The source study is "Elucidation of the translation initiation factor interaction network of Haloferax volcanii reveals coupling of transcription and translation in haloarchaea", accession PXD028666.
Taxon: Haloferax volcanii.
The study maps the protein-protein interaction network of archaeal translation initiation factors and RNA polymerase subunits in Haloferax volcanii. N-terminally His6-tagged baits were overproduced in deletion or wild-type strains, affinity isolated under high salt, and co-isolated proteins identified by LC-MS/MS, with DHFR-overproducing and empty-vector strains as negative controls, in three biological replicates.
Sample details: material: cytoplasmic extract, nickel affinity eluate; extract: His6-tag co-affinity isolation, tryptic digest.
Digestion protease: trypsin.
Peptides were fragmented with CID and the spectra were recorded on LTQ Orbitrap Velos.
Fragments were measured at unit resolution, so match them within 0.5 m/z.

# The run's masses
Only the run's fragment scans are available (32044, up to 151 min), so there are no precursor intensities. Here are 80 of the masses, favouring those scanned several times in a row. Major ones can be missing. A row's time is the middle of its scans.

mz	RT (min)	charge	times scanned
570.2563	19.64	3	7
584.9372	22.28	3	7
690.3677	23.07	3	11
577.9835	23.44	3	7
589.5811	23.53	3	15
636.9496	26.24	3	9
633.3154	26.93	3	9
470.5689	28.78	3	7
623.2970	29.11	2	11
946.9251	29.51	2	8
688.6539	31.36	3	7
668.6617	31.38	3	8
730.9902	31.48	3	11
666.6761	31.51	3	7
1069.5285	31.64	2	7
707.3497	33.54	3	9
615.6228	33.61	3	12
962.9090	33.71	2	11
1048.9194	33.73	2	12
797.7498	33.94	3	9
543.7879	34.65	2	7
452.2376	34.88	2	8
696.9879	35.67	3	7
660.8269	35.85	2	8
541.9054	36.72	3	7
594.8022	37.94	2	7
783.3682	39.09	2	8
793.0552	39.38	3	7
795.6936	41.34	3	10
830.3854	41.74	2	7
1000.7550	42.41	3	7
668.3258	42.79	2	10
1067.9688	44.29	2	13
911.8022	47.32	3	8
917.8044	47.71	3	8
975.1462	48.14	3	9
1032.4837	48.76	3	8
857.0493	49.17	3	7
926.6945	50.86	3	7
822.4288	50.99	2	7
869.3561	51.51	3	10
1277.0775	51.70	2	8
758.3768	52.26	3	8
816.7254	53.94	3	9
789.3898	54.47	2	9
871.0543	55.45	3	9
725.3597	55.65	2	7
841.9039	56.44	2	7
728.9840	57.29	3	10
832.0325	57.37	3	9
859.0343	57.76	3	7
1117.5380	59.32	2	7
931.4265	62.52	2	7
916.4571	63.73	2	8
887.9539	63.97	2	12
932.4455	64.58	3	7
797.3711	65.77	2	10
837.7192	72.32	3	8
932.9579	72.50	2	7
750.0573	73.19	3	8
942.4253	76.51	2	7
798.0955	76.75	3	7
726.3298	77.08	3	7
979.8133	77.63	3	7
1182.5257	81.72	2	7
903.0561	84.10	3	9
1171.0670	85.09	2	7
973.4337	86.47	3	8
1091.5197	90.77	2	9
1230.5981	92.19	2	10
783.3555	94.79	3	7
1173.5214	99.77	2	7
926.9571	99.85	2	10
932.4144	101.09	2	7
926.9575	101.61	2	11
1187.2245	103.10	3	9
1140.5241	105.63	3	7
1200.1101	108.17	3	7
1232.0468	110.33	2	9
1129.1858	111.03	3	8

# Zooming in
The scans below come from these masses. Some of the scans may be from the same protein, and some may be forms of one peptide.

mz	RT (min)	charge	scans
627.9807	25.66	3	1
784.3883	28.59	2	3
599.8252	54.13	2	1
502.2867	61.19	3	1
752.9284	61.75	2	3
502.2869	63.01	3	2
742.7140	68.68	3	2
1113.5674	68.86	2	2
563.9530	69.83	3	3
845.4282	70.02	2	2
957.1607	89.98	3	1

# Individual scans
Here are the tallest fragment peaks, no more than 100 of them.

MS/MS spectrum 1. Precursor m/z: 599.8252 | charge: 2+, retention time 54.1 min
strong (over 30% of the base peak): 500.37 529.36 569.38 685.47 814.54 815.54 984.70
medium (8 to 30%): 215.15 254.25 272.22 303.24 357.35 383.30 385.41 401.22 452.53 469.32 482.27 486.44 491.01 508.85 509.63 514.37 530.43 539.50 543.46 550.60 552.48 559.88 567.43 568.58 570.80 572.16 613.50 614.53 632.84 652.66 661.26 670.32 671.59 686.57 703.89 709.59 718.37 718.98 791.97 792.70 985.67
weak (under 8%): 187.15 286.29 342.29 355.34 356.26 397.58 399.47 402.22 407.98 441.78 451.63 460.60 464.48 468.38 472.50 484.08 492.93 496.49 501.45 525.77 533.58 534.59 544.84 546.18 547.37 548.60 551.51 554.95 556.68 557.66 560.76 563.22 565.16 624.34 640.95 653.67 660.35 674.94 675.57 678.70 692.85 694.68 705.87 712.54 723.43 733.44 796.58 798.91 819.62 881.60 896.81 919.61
Sequence: ITGIEVGPEQR
Reliability: 99%
Source protein: Zinc finger protein (JK351_07170, A0A8T5C085)
Assignments: 187.15 -> a2, 215.15 -> b2, 254.25 -> b3-18, 272.22 -> b3, 286.29 -> y2-17, 303.24 -> y2, 357.35 -> a4, 385.41 -> b4, 514.37 -> b5, 529.36 -> y4, 530.43 -> y4 M+1, 543.46 -> y10(2+), 569.38 -> y5-17, 613.50 -> b6, 614.53 -> b6 M+1, 670.32 -> b7, 685.47 -> y6, 686.57 -> y6 M+1, 814.54 -> y7, 815.54 -> y7 M+1, 984.70 -> y9, 985.67 -> y9 M+1

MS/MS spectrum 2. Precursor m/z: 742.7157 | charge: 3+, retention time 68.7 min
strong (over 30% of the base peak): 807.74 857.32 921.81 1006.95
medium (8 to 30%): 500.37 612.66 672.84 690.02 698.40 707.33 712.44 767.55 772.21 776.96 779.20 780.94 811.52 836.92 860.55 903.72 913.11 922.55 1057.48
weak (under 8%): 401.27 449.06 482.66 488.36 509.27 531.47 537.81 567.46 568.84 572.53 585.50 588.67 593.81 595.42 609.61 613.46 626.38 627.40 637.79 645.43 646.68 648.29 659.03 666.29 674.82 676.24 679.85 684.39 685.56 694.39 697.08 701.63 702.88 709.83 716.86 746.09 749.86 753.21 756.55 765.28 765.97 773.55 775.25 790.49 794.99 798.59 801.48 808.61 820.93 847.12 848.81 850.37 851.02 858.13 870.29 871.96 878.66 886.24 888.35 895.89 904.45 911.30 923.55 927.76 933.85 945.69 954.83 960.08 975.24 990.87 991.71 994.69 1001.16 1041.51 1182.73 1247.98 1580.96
Sequence: ITGIEVGPEQRADEAEVADVK
Reliability: 99%
Source protein: Zinc finger protein (JK351_07170, A0A8T5C085)
Assignments: 626.38 -> b12(2+), 767.55 -> b8, 779.20 -> y14(2+), 807.74 -> y15(2+), 857.32 -> y16(2+), 860.55 -> y8, 921.81 -> y17(2+), 1006.95 -> y19(2+), 1057.48 -> y20(2+)

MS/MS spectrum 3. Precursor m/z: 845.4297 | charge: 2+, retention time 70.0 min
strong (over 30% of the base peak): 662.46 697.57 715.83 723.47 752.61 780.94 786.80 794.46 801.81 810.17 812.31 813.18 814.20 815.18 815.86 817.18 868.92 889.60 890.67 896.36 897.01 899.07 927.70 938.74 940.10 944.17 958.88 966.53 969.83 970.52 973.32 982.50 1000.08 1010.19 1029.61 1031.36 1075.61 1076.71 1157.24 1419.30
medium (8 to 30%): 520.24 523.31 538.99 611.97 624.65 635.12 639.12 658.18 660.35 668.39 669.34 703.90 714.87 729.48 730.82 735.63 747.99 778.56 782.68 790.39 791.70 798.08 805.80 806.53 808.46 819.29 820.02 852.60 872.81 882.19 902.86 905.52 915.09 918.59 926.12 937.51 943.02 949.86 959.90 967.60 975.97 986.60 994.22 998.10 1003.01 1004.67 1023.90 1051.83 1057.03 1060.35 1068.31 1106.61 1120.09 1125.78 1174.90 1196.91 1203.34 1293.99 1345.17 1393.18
Sequence: ADEAEVADVKTVWTR
Reliability: 90%
Source protein: Zinc finger protein (JK351_07170, A0A8T5C085)
Assignments: 662.46 -> y5, 668.39 -> b7-18, 752.61 -> y13(2+), 790.39 -> y6, 810.17 -> y14(2+), 889.60 -> y7, 890.67 -> y7 M+1, 986.60 -> y8-18, 1004.67 -> y8, 1075.61 -> y9, 1076.71 -> y9 M+1, 1174.90 -> y10

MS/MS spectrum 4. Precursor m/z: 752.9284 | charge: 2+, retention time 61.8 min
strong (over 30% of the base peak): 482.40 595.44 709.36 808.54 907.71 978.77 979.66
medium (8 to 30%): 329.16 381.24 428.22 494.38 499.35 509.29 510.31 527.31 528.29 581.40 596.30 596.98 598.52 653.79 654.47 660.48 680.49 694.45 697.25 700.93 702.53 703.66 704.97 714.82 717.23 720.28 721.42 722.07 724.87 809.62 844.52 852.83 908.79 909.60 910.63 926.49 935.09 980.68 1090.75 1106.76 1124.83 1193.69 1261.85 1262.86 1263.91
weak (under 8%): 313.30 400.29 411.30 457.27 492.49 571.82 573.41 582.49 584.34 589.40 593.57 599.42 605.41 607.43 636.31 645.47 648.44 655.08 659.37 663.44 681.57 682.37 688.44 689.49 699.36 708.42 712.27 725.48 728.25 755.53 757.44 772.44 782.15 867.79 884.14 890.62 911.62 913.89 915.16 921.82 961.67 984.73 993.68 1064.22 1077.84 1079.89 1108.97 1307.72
Sequence: VVDNVAVNVTIHPK
Reliability: 99%
Source protein: Zinc finger protein (JK351_07170, A0A8T5C085)
Assignments: 381.24 -> y3, 400.29 -> a4, 411.30 -> b4-17, 428.22 -> b4, 494.38 -> y4, 499.35 -> a5, 509.29 -> b5-18, 527.31 -> b5, 581.40 -> b6-17, 582.49 -> b6-17 M+1, 595.44 -> y5, 596.30 -> y5 M+1, 598.52 -> b6, 599.42 -> b6 M+1, 680.49 -> b7-17, 681.57 -> b7-17 M+1, 694.45 -> y6, 703.66 -> y13(2+), 808.54 -> y7, 809.62 -> y7 M+1, 890.62 -> y8-17, 907.71 -> y8, 908.79 -> y8 M+1, 910.63 -> b9, 911.62 -> b9 M+1, 961.67 -> y9-17, 978.77 -> y9, 979.66 -> y9 M+1, 993.68 -> b10-18, 1077.84 -> y10, 1106.76 -> b11-18, 1124.83 -> b11, 1261.85 -> b12, 1262.86 -> b12 M+1

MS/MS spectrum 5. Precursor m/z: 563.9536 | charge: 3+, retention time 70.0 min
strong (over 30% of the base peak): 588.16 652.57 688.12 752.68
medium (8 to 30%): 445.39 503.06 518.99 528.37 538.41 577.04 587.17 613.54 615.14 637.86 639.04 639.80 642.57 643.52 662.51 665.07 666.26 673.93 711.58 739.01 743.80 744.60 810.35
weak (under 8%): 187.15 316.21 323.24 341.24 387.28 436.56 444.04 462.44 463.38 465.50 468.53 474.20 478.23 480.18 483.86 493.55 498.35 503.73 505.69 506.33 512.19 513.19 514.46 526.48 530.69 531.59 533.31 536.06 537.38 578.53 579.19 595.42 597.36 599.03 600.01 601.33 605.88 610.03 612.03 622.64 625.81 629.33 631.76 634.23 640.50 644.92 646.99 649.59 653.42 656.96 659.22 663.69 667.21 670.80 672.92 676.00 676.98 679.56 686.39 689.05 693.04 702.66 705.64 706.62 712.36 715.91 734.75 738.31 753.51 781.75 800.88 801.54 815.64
The same neutral mass as scan 3, in a different charge state and at about the same time. The peaks in common include scan 3's y5, y13(2+) and y14(2+).
Sequence: ADEAEVADVKTVWTR
Reliability: 99%
Source protein: Zinc finger protein (JK351_07170, A0A8T5C085)
Assignments: 187.15 -> b2, 316.21 -> b3, 445.39 -> y7(2+), 503.06 -> y8(2+), 538.41 -> y9(2+), 588.16 -> y10(2+), 615.14 -> b6 or b12(2+), 652.57 -> y11(2+), 662.51 -> y5, 663.69 -> y5 M+1, 686.39 -> b7, 688.12 -> y12(2+), 752.68 -> y13(2+), 810.35 -> y14(2+)

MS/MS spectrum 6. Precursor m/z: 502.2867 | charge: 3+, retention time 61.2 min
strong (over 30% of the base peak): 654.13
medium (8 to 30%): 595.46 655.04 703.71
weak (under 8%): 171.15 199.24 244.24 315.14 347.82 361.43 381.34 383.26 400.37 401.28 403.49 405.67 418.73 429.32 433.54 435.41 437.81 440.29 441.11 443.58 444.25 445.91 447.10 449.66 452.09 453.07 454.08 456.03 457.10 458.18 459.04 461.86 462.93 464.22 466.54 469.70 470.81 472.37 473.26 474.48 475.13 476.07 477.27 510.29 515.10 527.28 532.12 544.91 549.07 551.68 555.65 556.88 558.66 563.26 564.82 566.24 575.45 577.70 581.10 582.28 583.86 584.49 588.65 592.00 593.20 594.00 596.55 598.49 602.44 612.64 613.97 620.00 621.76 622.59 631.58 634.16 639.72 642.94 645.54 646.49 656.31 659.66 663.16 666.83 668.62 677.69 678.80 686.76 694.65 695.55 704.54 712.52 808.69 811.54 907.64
Same neutral mass as scan 4, at another charge. Recurring here: scan 4's y5, y7 and y13(2+).
Sequence: VVDNVAVNVTIHPK
Reliability: 99%
Source protein: Zinc finger protein (JK351_07170, A0A8T5C085)
Assignments: 171.15 -> a2, 199.24 -> b2, 244.24 -> y2, 456.03 -> b9(2+), 595.46 -> y5, 654.13 -> y12(2+), 703.71 -> y13(2+), 808.69 -> y7, 811.54 -> b8

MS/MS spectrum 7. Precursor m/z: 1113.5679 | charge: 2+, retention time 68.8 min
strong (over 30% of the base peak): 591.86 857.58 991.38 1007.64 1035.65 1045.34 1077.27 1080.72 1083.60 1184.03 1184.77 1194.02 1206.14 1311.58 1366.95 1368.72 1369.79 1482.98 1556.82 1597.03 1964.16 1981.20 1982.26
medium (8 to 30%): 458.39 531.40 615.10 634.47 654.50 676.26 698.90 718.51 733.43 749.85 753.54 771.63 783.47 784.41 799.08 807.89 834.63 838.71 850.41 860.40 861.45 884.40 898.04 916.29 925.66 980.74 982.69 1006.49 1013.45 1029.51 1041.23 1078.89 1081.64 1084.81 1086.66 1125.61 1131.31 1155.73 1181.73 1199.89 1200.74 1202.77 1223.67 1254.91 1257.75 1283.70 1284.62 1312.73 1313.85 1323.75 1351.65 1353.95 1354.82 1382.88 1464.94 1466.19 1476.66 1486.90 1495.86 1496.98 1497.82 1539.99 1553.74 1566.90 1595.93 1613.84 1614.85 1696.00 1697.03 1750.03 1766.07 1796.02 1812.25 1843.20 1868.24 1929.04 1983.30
Sequence: ITGIEVGPEQRADEAEVADVK
Reliability: 99%
Source protein: Zinc finger protein (JK351_07170, A0A8T5C085)
Assignments: 531.40 -> y5, 860.40 -> y8, 991.38 -> b19(2+), 1007.64 -> b10-17, 1202.77 -> y11, 1366.95 -> b13, 1495.86 -> b14, 1496.98 -> b14 M+1, 1539.99 -> y14-17, 1556.82 -> y14, 1566.90 -> b15, 1595.93 -> y15-18, 1613.84 -> y15, 1614.85 -> y15 M+1, 1696.00 -> b16, 1697.03 -> b16 M+1, 1981.20 -> b19, 1982.26 -> b19 M+1

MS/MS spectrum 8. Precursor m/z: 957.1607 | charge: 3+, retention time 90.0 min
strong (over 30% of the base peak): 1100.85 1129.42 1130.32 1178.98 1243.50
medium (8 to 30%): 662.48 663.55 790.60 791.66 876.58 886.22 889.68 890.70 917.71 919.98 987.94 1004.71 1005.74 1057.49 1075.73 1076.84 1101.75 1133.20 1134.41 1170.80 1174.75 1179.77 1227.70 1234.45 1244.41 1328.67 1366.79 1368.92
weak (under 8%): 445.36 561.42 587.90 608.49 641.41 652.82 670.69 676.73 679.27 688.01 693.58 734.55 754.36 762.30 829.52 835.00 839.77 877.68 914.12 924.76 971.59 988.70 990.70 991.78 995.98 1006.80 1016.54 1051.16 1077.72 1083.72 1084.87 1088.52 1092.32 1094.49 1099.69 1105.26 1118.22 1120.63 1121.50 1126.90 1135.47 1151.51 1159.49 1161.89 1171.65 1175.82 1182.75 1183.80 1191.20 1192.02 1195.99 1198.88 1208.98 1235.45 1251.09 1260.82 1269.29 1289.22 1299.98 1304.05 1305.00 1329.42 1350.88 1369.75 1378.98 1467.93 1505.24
Against scan 2, this peptide measures about 643.34 Da heavier. Shifted by that mass, divided by the ion's charge: scan 2's y14(2+) to 1100.85 (y19(2+) here), y15(2+) to 1129.42 (y20(2+) here), y16(2+) to 1178.98 (y21(2+) here), y17(2+) to 1243.50 (y22(2+) here), y19(2+) to 1328.67 (y24(2+) here).
Sequence: ITGIEVGPEQRADEAEVADVKTVWTR
Reliability: 99%
Source protein: Zinc finger protein (JK351_07170, A0A8T5C085)
Assignments: 561.42 -> y4, 662.48 -> y5, 663.55 -> y5 M+1, 790.60 -> y6, 791.66 -> y6 M+1, 886.22 -> y24(3+), 889.68 -> y7, 890.70 -> y7 M+1, 987.94 -> y17(2+), 1004.71 -> y8, 1005.74 -> y8 M+1, 1075.73 -> y9, 1076.84 -> y9 M+1, 1100.85 -> y19(2+), 1129.42 -> y20(2+), 1174.75 -> y10, 1175.82 -> y10 M+1, 1178.98 -> y21(2+), 1234.45 -> y22-18(2+), 1243.50 -> y22(2+), 1299.98 -> y23(2+), 1328.67 -> y24(2+), 1366.79 -> b13, 1378.98 -> y25(2+)

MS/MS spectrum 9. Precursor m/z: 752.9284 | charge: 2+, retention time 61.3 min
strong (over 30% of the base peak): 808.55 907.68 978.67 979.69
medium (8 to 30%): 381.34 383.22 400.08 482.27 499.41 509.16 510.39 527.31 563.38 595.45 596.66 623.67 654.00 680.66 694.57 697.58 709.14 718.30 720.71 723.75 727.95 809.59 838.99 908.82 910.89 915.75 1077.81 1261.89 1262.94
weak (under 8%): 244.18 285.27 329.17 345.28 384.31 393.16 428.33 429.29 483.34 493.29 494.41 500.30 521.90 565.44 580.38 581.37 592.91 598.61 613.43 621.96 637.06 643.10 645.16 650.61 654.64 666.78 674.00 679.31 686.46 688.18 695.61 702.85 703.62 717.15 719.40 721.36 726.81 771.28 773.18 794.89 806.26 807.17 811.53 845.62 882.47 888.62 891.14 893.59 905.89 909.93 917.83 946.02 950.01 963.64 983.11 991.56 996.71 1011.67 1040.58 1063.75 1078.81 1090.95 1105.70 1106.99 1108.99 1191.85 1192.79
The same precursor as scan 4 and at about the same time. Shared peaks include scan 4's y3, y4, y5, y6, y7, y8, y9 and y10.
Sequence: VVDNVAVNVTIHPK
Reliability: 99%
Source protein: Zinc finger protein (JK351_07170, A0A8T5C085)
Assignments: 244.18 -> y2, 381.34 -> y3, 428.33 -> b4, 494.41 -> y4, 499.41 -> a5, 510.39 -> b5-17, 527.31 -> b5, 580.38 -> b6-18, 581.37 -> b6-17, 595.45 -> y5, 654.00 -> y12(2+), 694.57 -> y6, 695.61 -> y6 M+1, 697.58 -> b7, 808.55 -> y7, 809.59 -> y7 M+1, 811.53 -> b8, 893.59 -> b9-17, 907.68 -> y8, 908.82 -> y8 M+1, 978.67 -> y9, 979.69 -> y9 M+1, 1011.67 -> b10, 1077.81 -> y10, 1078.81 -> y10 M+1, 1191.85 -> y11, 1192.79 -> y11 M+1, 1261.89 -> b12

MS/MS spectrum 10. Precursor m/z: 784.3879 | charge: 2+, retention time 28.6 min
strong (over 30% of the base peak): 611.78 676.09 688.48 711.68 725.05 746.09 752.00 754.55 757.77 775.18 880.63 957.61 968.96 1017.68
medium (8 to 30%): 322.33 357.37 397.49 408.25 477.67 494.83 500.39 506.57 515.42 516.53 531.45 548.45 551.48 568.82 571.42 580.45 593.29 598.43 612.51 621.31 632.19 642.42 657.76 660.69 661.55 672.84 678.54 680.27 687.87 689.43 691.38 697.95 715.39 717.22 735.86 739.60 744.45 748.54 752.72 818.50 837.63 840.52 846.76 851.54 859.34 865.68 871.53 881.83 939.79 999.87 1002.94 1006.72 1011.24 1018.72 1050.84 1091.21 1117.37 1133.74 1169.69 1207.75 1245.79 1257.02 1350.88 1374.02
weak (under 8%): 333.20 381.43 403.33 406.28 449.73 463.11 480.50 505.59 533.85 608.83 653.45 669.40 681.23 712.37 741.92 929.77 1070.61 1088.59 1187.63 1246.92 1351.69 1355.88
Sequence: HGKLDHPGDMVYAK
Reliability: 99%
Source protein: Zinc finger protein (JK351_07170, A0A8T5C085)
Assignments: 381.43 -> y3, 480.50 -> y4, 551.48 -> b5, 676.09 -> b12(2+), 688.48 -> b6, 689.43 -> b6 M+1, 711.68 -> b13(2+), 775.18 -> p-18(2+), 880.63 -> y8, 881.83 -> y8 M+1, 957.61 -> b9, 1017.68 -> y9, 1018.72 -> y9 M+1, 1070.61 -> b10-18, 1088.59 -> b10, 1169.69 -> b11-18, 1187.63 -> b11, 1245.79 -> y11, 1246.92 -> y11 M+1, 1350.88 -> b12, 1351.69 -> b12 M+1, 1355.88 -> y12-18

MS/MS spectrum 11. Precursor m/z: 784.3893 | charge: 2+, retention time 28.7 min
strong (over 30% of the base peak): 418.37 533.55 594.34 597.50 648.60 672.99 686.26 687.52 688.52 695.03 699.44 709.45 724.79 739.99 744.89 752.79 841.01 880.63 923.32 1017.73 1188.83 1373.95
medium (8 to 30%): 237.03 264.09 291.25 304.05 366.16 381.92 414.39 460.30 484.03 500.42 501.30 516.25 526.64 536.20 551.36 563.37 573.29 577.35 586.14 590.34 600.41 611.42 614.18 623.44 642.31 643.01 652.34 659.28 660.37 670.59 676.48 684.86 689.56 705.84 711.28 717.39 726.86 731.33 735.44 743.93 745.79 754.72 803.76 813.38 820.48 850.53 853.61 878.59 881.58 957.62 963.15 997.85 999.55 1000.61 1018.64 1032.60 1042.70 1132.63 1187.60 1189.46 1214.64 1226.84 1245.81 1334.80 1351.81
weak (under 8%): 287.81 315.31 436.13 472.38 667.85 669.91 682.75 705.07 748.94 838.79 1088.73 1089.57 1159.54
The same precursor as scan 10 and at about the same time. The peaks in common include scan 10's b5, b6, b9, b10, b11, y8, y9 and y11.
Sequence: HGKLDHPGDMVYAK
Reliability: 99%
Source protein: Zinc finger protein (JK351_07170, A0A8T5C085)
Assignments: 418.37 -> b4-18, 533.55 -> b5-18, 551.36 -> b5, 611.42 -> y5, 623.44 -> y11(2+), 670.59 -> b6-18, 687.52 -> y12(2+), 688.52 -> b6, 689.56 -> b6 M+1, 880.63 -> y8, 881.58 -> y8 M+1, 957.62 -> b9, 1017.73 -> y9, 1018.64 -> y9 M+1, 1088.73 -> b10, 1089.57 -> b10 M+1, 1132.63 -> y10, 1187.60 -> b11, 1245.81 -> y11, 1373.95 -> y12

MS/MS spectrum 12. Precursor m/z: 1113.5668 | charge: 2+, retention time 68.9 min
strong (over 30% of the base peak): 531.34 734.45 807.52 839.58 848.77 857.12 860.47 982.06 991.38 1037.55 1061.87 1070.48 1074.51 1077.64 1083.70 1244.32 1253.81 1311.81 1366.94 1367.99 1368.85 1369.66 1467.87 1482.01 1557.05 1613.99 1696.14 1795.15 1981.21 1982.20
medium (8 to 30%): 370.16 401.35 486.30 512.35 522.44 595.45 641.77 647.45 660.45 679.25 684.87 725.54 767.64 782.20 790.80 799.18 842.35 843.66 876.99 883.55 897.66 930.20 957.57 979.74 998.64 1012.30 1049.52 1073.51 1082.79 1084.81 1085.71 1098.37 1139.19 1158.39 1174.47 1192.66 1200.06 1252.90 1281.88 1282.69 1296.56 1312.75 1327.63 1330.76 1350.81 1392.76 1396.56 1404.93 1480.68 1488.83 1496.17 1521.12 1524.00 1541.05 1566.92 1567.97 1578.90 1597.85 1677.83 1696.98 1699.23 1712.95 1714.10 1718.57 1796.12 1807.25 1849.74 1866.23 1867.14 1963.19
The same precursor as scan 7 and at about the same time. Recurring here: scan 7's b15, b16, b19, b19(2+), y5, y8, y14 and y15.
Sequence: ITGIEVGPEQRADEAEVADVK
Reliability: 99%
Source protein: Zinc finger protein (JK351_07170, A0A8T5C085)
Assignments: 531.34 -> y5, 595.45 -> b6-18, 660.45 -> y6, 767.64 -> b8, 807.52 -> y15(2+), 843.66 -> y8-17, 848.77 -> b16(2+), 857.12 -> y16(2+), 860.47 -> y8, 991.38 -> b19(2+), 1330.76 -> y12, 1366.94 -> b13, 1367.99 -> b13 M+1, 1557.05 -> y14, 1566.92 -> b15, 1567.97 -> b15 M+1, 1613.99 -> y15, 1696.14 -> b16, 1696.98 -> b16 M+1, 1712.95 -> y16, 1714.10 -> y16 M+1, 1795.15 -> b17, 1796.12 -> b17 M+1, 1866.23 -> b18, 1867.14 -> b18 M+1, 1963.19 -> b19-18, 1981.21 -> b19, 1982.20 -> b19 M+1

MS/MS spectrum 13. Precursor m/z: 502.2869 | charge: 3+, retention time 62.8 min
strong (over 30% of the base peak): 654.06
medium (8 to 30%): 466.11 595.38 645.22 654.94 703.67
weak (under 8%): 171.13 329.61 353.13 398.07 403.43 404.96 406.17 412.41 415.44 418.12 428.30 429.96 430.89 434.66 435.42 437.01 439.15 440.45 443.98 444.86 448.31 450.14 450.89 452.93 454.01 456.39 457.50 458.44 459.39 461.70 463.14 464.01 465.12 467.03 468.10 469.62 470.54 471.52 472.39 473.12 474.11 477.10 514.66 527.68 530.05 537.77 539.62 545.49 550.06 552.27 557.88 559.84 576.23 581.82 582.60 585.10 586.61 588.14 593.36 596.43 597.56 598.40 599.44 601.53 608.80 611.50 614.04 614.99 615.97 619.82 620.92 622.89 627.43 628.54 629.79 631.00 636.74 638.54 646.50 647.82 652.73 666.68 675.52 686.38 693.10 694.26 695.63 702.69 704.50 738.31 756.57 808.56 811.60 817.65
Same precursor as scan 6, but 2 min later. Recurring here: scan 6's y5, y7, y12(2+) and y13(2+).
Sequence: VVDNVAVNVTIHPK
Reliability: 99%
Source protein: Zinc finger protein (JK351_07170, A0A8T5C085)
Assignments: 428.30 -> b4, 595.38 -> y5, 598.40 -> b6, 599.44 -> b6 M+1, 645.22 -> y12-18(2+) or y12-17(2+), 654.06 -> y12(2+), 703.67 -> y13(2+), 808.56 -> y7

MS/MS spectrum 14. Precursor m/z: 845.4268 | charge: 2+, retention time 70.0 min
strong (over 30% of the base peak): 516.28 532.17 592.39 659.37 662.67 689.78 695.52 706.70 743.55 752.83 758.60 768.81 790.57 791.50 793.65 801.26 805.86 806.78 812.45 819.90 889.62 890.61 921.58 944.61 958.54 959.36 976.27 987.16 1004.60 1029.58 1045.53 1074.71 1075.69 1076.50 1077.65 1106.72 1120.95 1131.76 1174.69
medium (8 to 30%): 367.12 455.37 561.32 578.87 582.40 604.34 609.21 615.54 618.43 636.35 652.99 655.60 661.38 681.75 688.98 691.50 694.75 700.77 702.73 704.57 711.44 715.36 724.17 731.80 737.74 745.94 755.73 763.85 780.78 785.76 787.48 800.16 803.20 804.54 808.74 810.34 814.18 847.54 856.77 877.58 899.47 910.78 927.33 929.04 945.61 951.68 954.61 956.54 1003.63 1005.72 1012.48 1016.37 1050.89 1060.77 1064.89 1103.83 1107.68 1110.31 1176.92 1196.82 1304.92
Same precursor as scan 3 and at about the same time. Recurring here: that scan's y6, y7, y8, y9 and y10.
Sequence: ADEAEVADVKTVWTR
Reliability: 99%
Source protein: Zinc finger protein (JK351_07170, A0A8T5C085)
Assignments: 516.28 -> b5, 561.32 -> y4, 790.57 -> y6, 889.62 -> y7, 890.61 -> y7 M+1, 1004.60 -> y8, 1005.72 -> y8 M+1, 1075.69 -> y9, 1076.50 -> y9 M+1, 1174.69 -> y10

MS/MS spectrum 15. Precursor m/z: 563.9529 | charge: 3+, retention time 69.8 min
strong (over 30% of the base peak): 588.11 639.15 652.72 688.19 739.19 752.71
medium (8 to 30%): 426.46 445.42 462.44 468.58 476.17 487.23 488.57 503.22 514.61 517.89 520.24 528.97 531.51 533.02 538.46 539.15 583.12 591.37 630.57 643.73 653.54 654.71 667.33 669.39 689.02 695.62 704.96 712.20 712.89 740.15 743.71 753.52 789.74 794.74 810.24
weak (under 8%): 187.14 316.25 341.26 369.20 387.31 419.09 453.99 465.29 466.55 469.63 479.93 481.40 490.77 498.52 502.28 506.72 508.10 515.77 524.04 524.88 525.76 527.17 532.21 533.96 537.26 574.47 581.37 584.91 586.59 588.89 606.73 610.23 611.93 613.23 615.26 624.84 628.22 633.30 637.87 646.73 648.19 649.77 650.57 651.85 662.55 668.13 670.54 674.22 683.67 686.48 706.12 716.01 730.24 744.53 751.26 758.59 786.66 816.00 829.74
Same precursor as scan 5 and at about the same time. The peaks in common include that scan's y7(2+), y8(2+), y9(2+), y10(2+), y11(2+), y12(2+), y13(2+) and y14(2+).
Sequence: ADEAEVADVKTVWTR
Reliability: 99%
Source protein: Zinc finger protein (JK351_07170, A0A8T5C085)
Assignments: 187.14 -> b2, 316.25 -> b3, 445.42 -> y7(2+), 462.44 -> y3, 503.22 -> y8(2+), 514.61 -> b10(2+), 538.46 -> y9(2+), 588.11 -> y10(2+), 615.26 -> b6, 652.72 -> y11(2+), 688.19 -> y12(2+), 752.71 -> y13(2+), 810.24 -> y14(2+)

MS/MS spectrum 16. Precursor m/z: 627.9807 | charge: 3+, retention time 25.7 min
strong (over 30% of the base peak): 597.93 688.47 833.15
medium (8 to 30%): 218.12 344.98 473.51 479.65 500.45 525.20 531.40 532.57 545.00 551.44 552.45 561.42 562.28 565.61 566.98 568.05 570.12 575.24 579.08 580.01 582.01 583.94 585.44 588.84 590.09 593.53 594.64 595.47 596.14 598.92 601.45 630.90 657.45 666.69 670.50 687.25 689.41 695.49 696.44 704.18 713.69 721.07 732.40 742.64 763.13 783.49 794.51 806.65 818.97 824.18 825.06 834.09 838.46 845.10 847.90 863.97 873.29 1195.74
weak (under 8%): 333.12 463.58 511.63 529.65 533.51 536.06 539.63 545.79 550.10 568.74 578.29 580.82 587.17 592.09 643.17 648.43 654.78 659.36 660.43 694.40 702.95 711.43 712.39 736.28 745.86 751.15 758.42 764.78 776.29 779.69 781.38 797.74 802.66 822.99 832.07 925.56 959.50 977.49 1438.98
Relative to scan 11, the neutral mass is about 314.16 Da heavier. Recurring here: that scan's b5 and b6. Moved by the same mass: that scan's y5 to 925.56 (y8 here).
Sequence: HGKLDHPGDMVYAKDAK
Reliability: 99%
Source protein: Zinc finger protein (JK351_07170, A0A8T5C085)
Assignments: 218.12 -> y2, 333.12 -> y3, 344.98 -> b6(2+), 463.58 -> y8(2+), 479.65 -> b9(2+), 532.57 -> y5, 545.00 -> b10(2+), 551.44 -> b5, 552.45 -> b5 M+1, 585.44 -> b11-18(2+), 594.64 -> b11(2+), 597.93 -> y11(2+), 666.69 -> y12(2+), 670.50 -> b6-18, 688.47 -> b6, 689.41 -> b6 M+1, 695.49 -> y6, 711.43 -> b13(2+), 794.51 -> y7, 824.18 -> b15-18(2+), 833.15 -> b15(2+), 873.29 -> y16(2+), 925.56 -> y8

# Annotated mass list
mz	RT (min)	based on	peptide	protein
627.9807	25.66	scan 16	HGKLDHPGDMVYAKDAK	Zinc finger protein (A0A8T5C085)
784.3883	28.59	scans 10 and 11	HGKLDHPGDMVYAK	Zinc finger protein (A0A8T5C085)
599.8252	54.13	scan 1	ITGIEVGPEQR	Zinc finger protein (A0A8T5C085)
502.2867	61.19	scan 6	VVDNVAVNVTIHPK	Zinc finger protein (A0A8T5C085)
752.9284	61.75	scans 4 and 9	VVDNVAVNVTIHPK	Zinc finger protein (A0A8T5C085)
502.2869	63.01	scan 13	VVDNVAVNVTIHPK	Zinc finger protein (A0A8T5C085)
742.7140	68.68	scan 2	ITGIEVGPEQRADEAEVADVK	Zinc finger protein (A0A8T5C085)
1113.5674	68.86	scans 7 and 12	ITGIEVGPEQRADEAEVADVK	Zinc finger protein (A0A8T5C085)
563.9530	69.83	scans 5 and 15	ADEAEVADVKTVWTR	Zinc finger protein (A0A8T5C085)
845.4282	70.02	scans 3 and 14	ADEAEVADVKTVWTR	Zinc finger protein (A0A8T5C085)
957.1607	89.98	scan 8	ITGIEVGPEQRADEAEVADVKTVWTR	Zinc finger protein (A0A8T5C085)

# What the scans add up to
- Scans 1, 2, 3, 4, 5, 6, 7, 8, 9, 10, 11, 12, 13, 14, 15 and 16: 7 peptides of Zinc finger protein (JK351_07170, A0A8T5C085). These scans cover residues 99-138 and 187-203 of its 218 residues.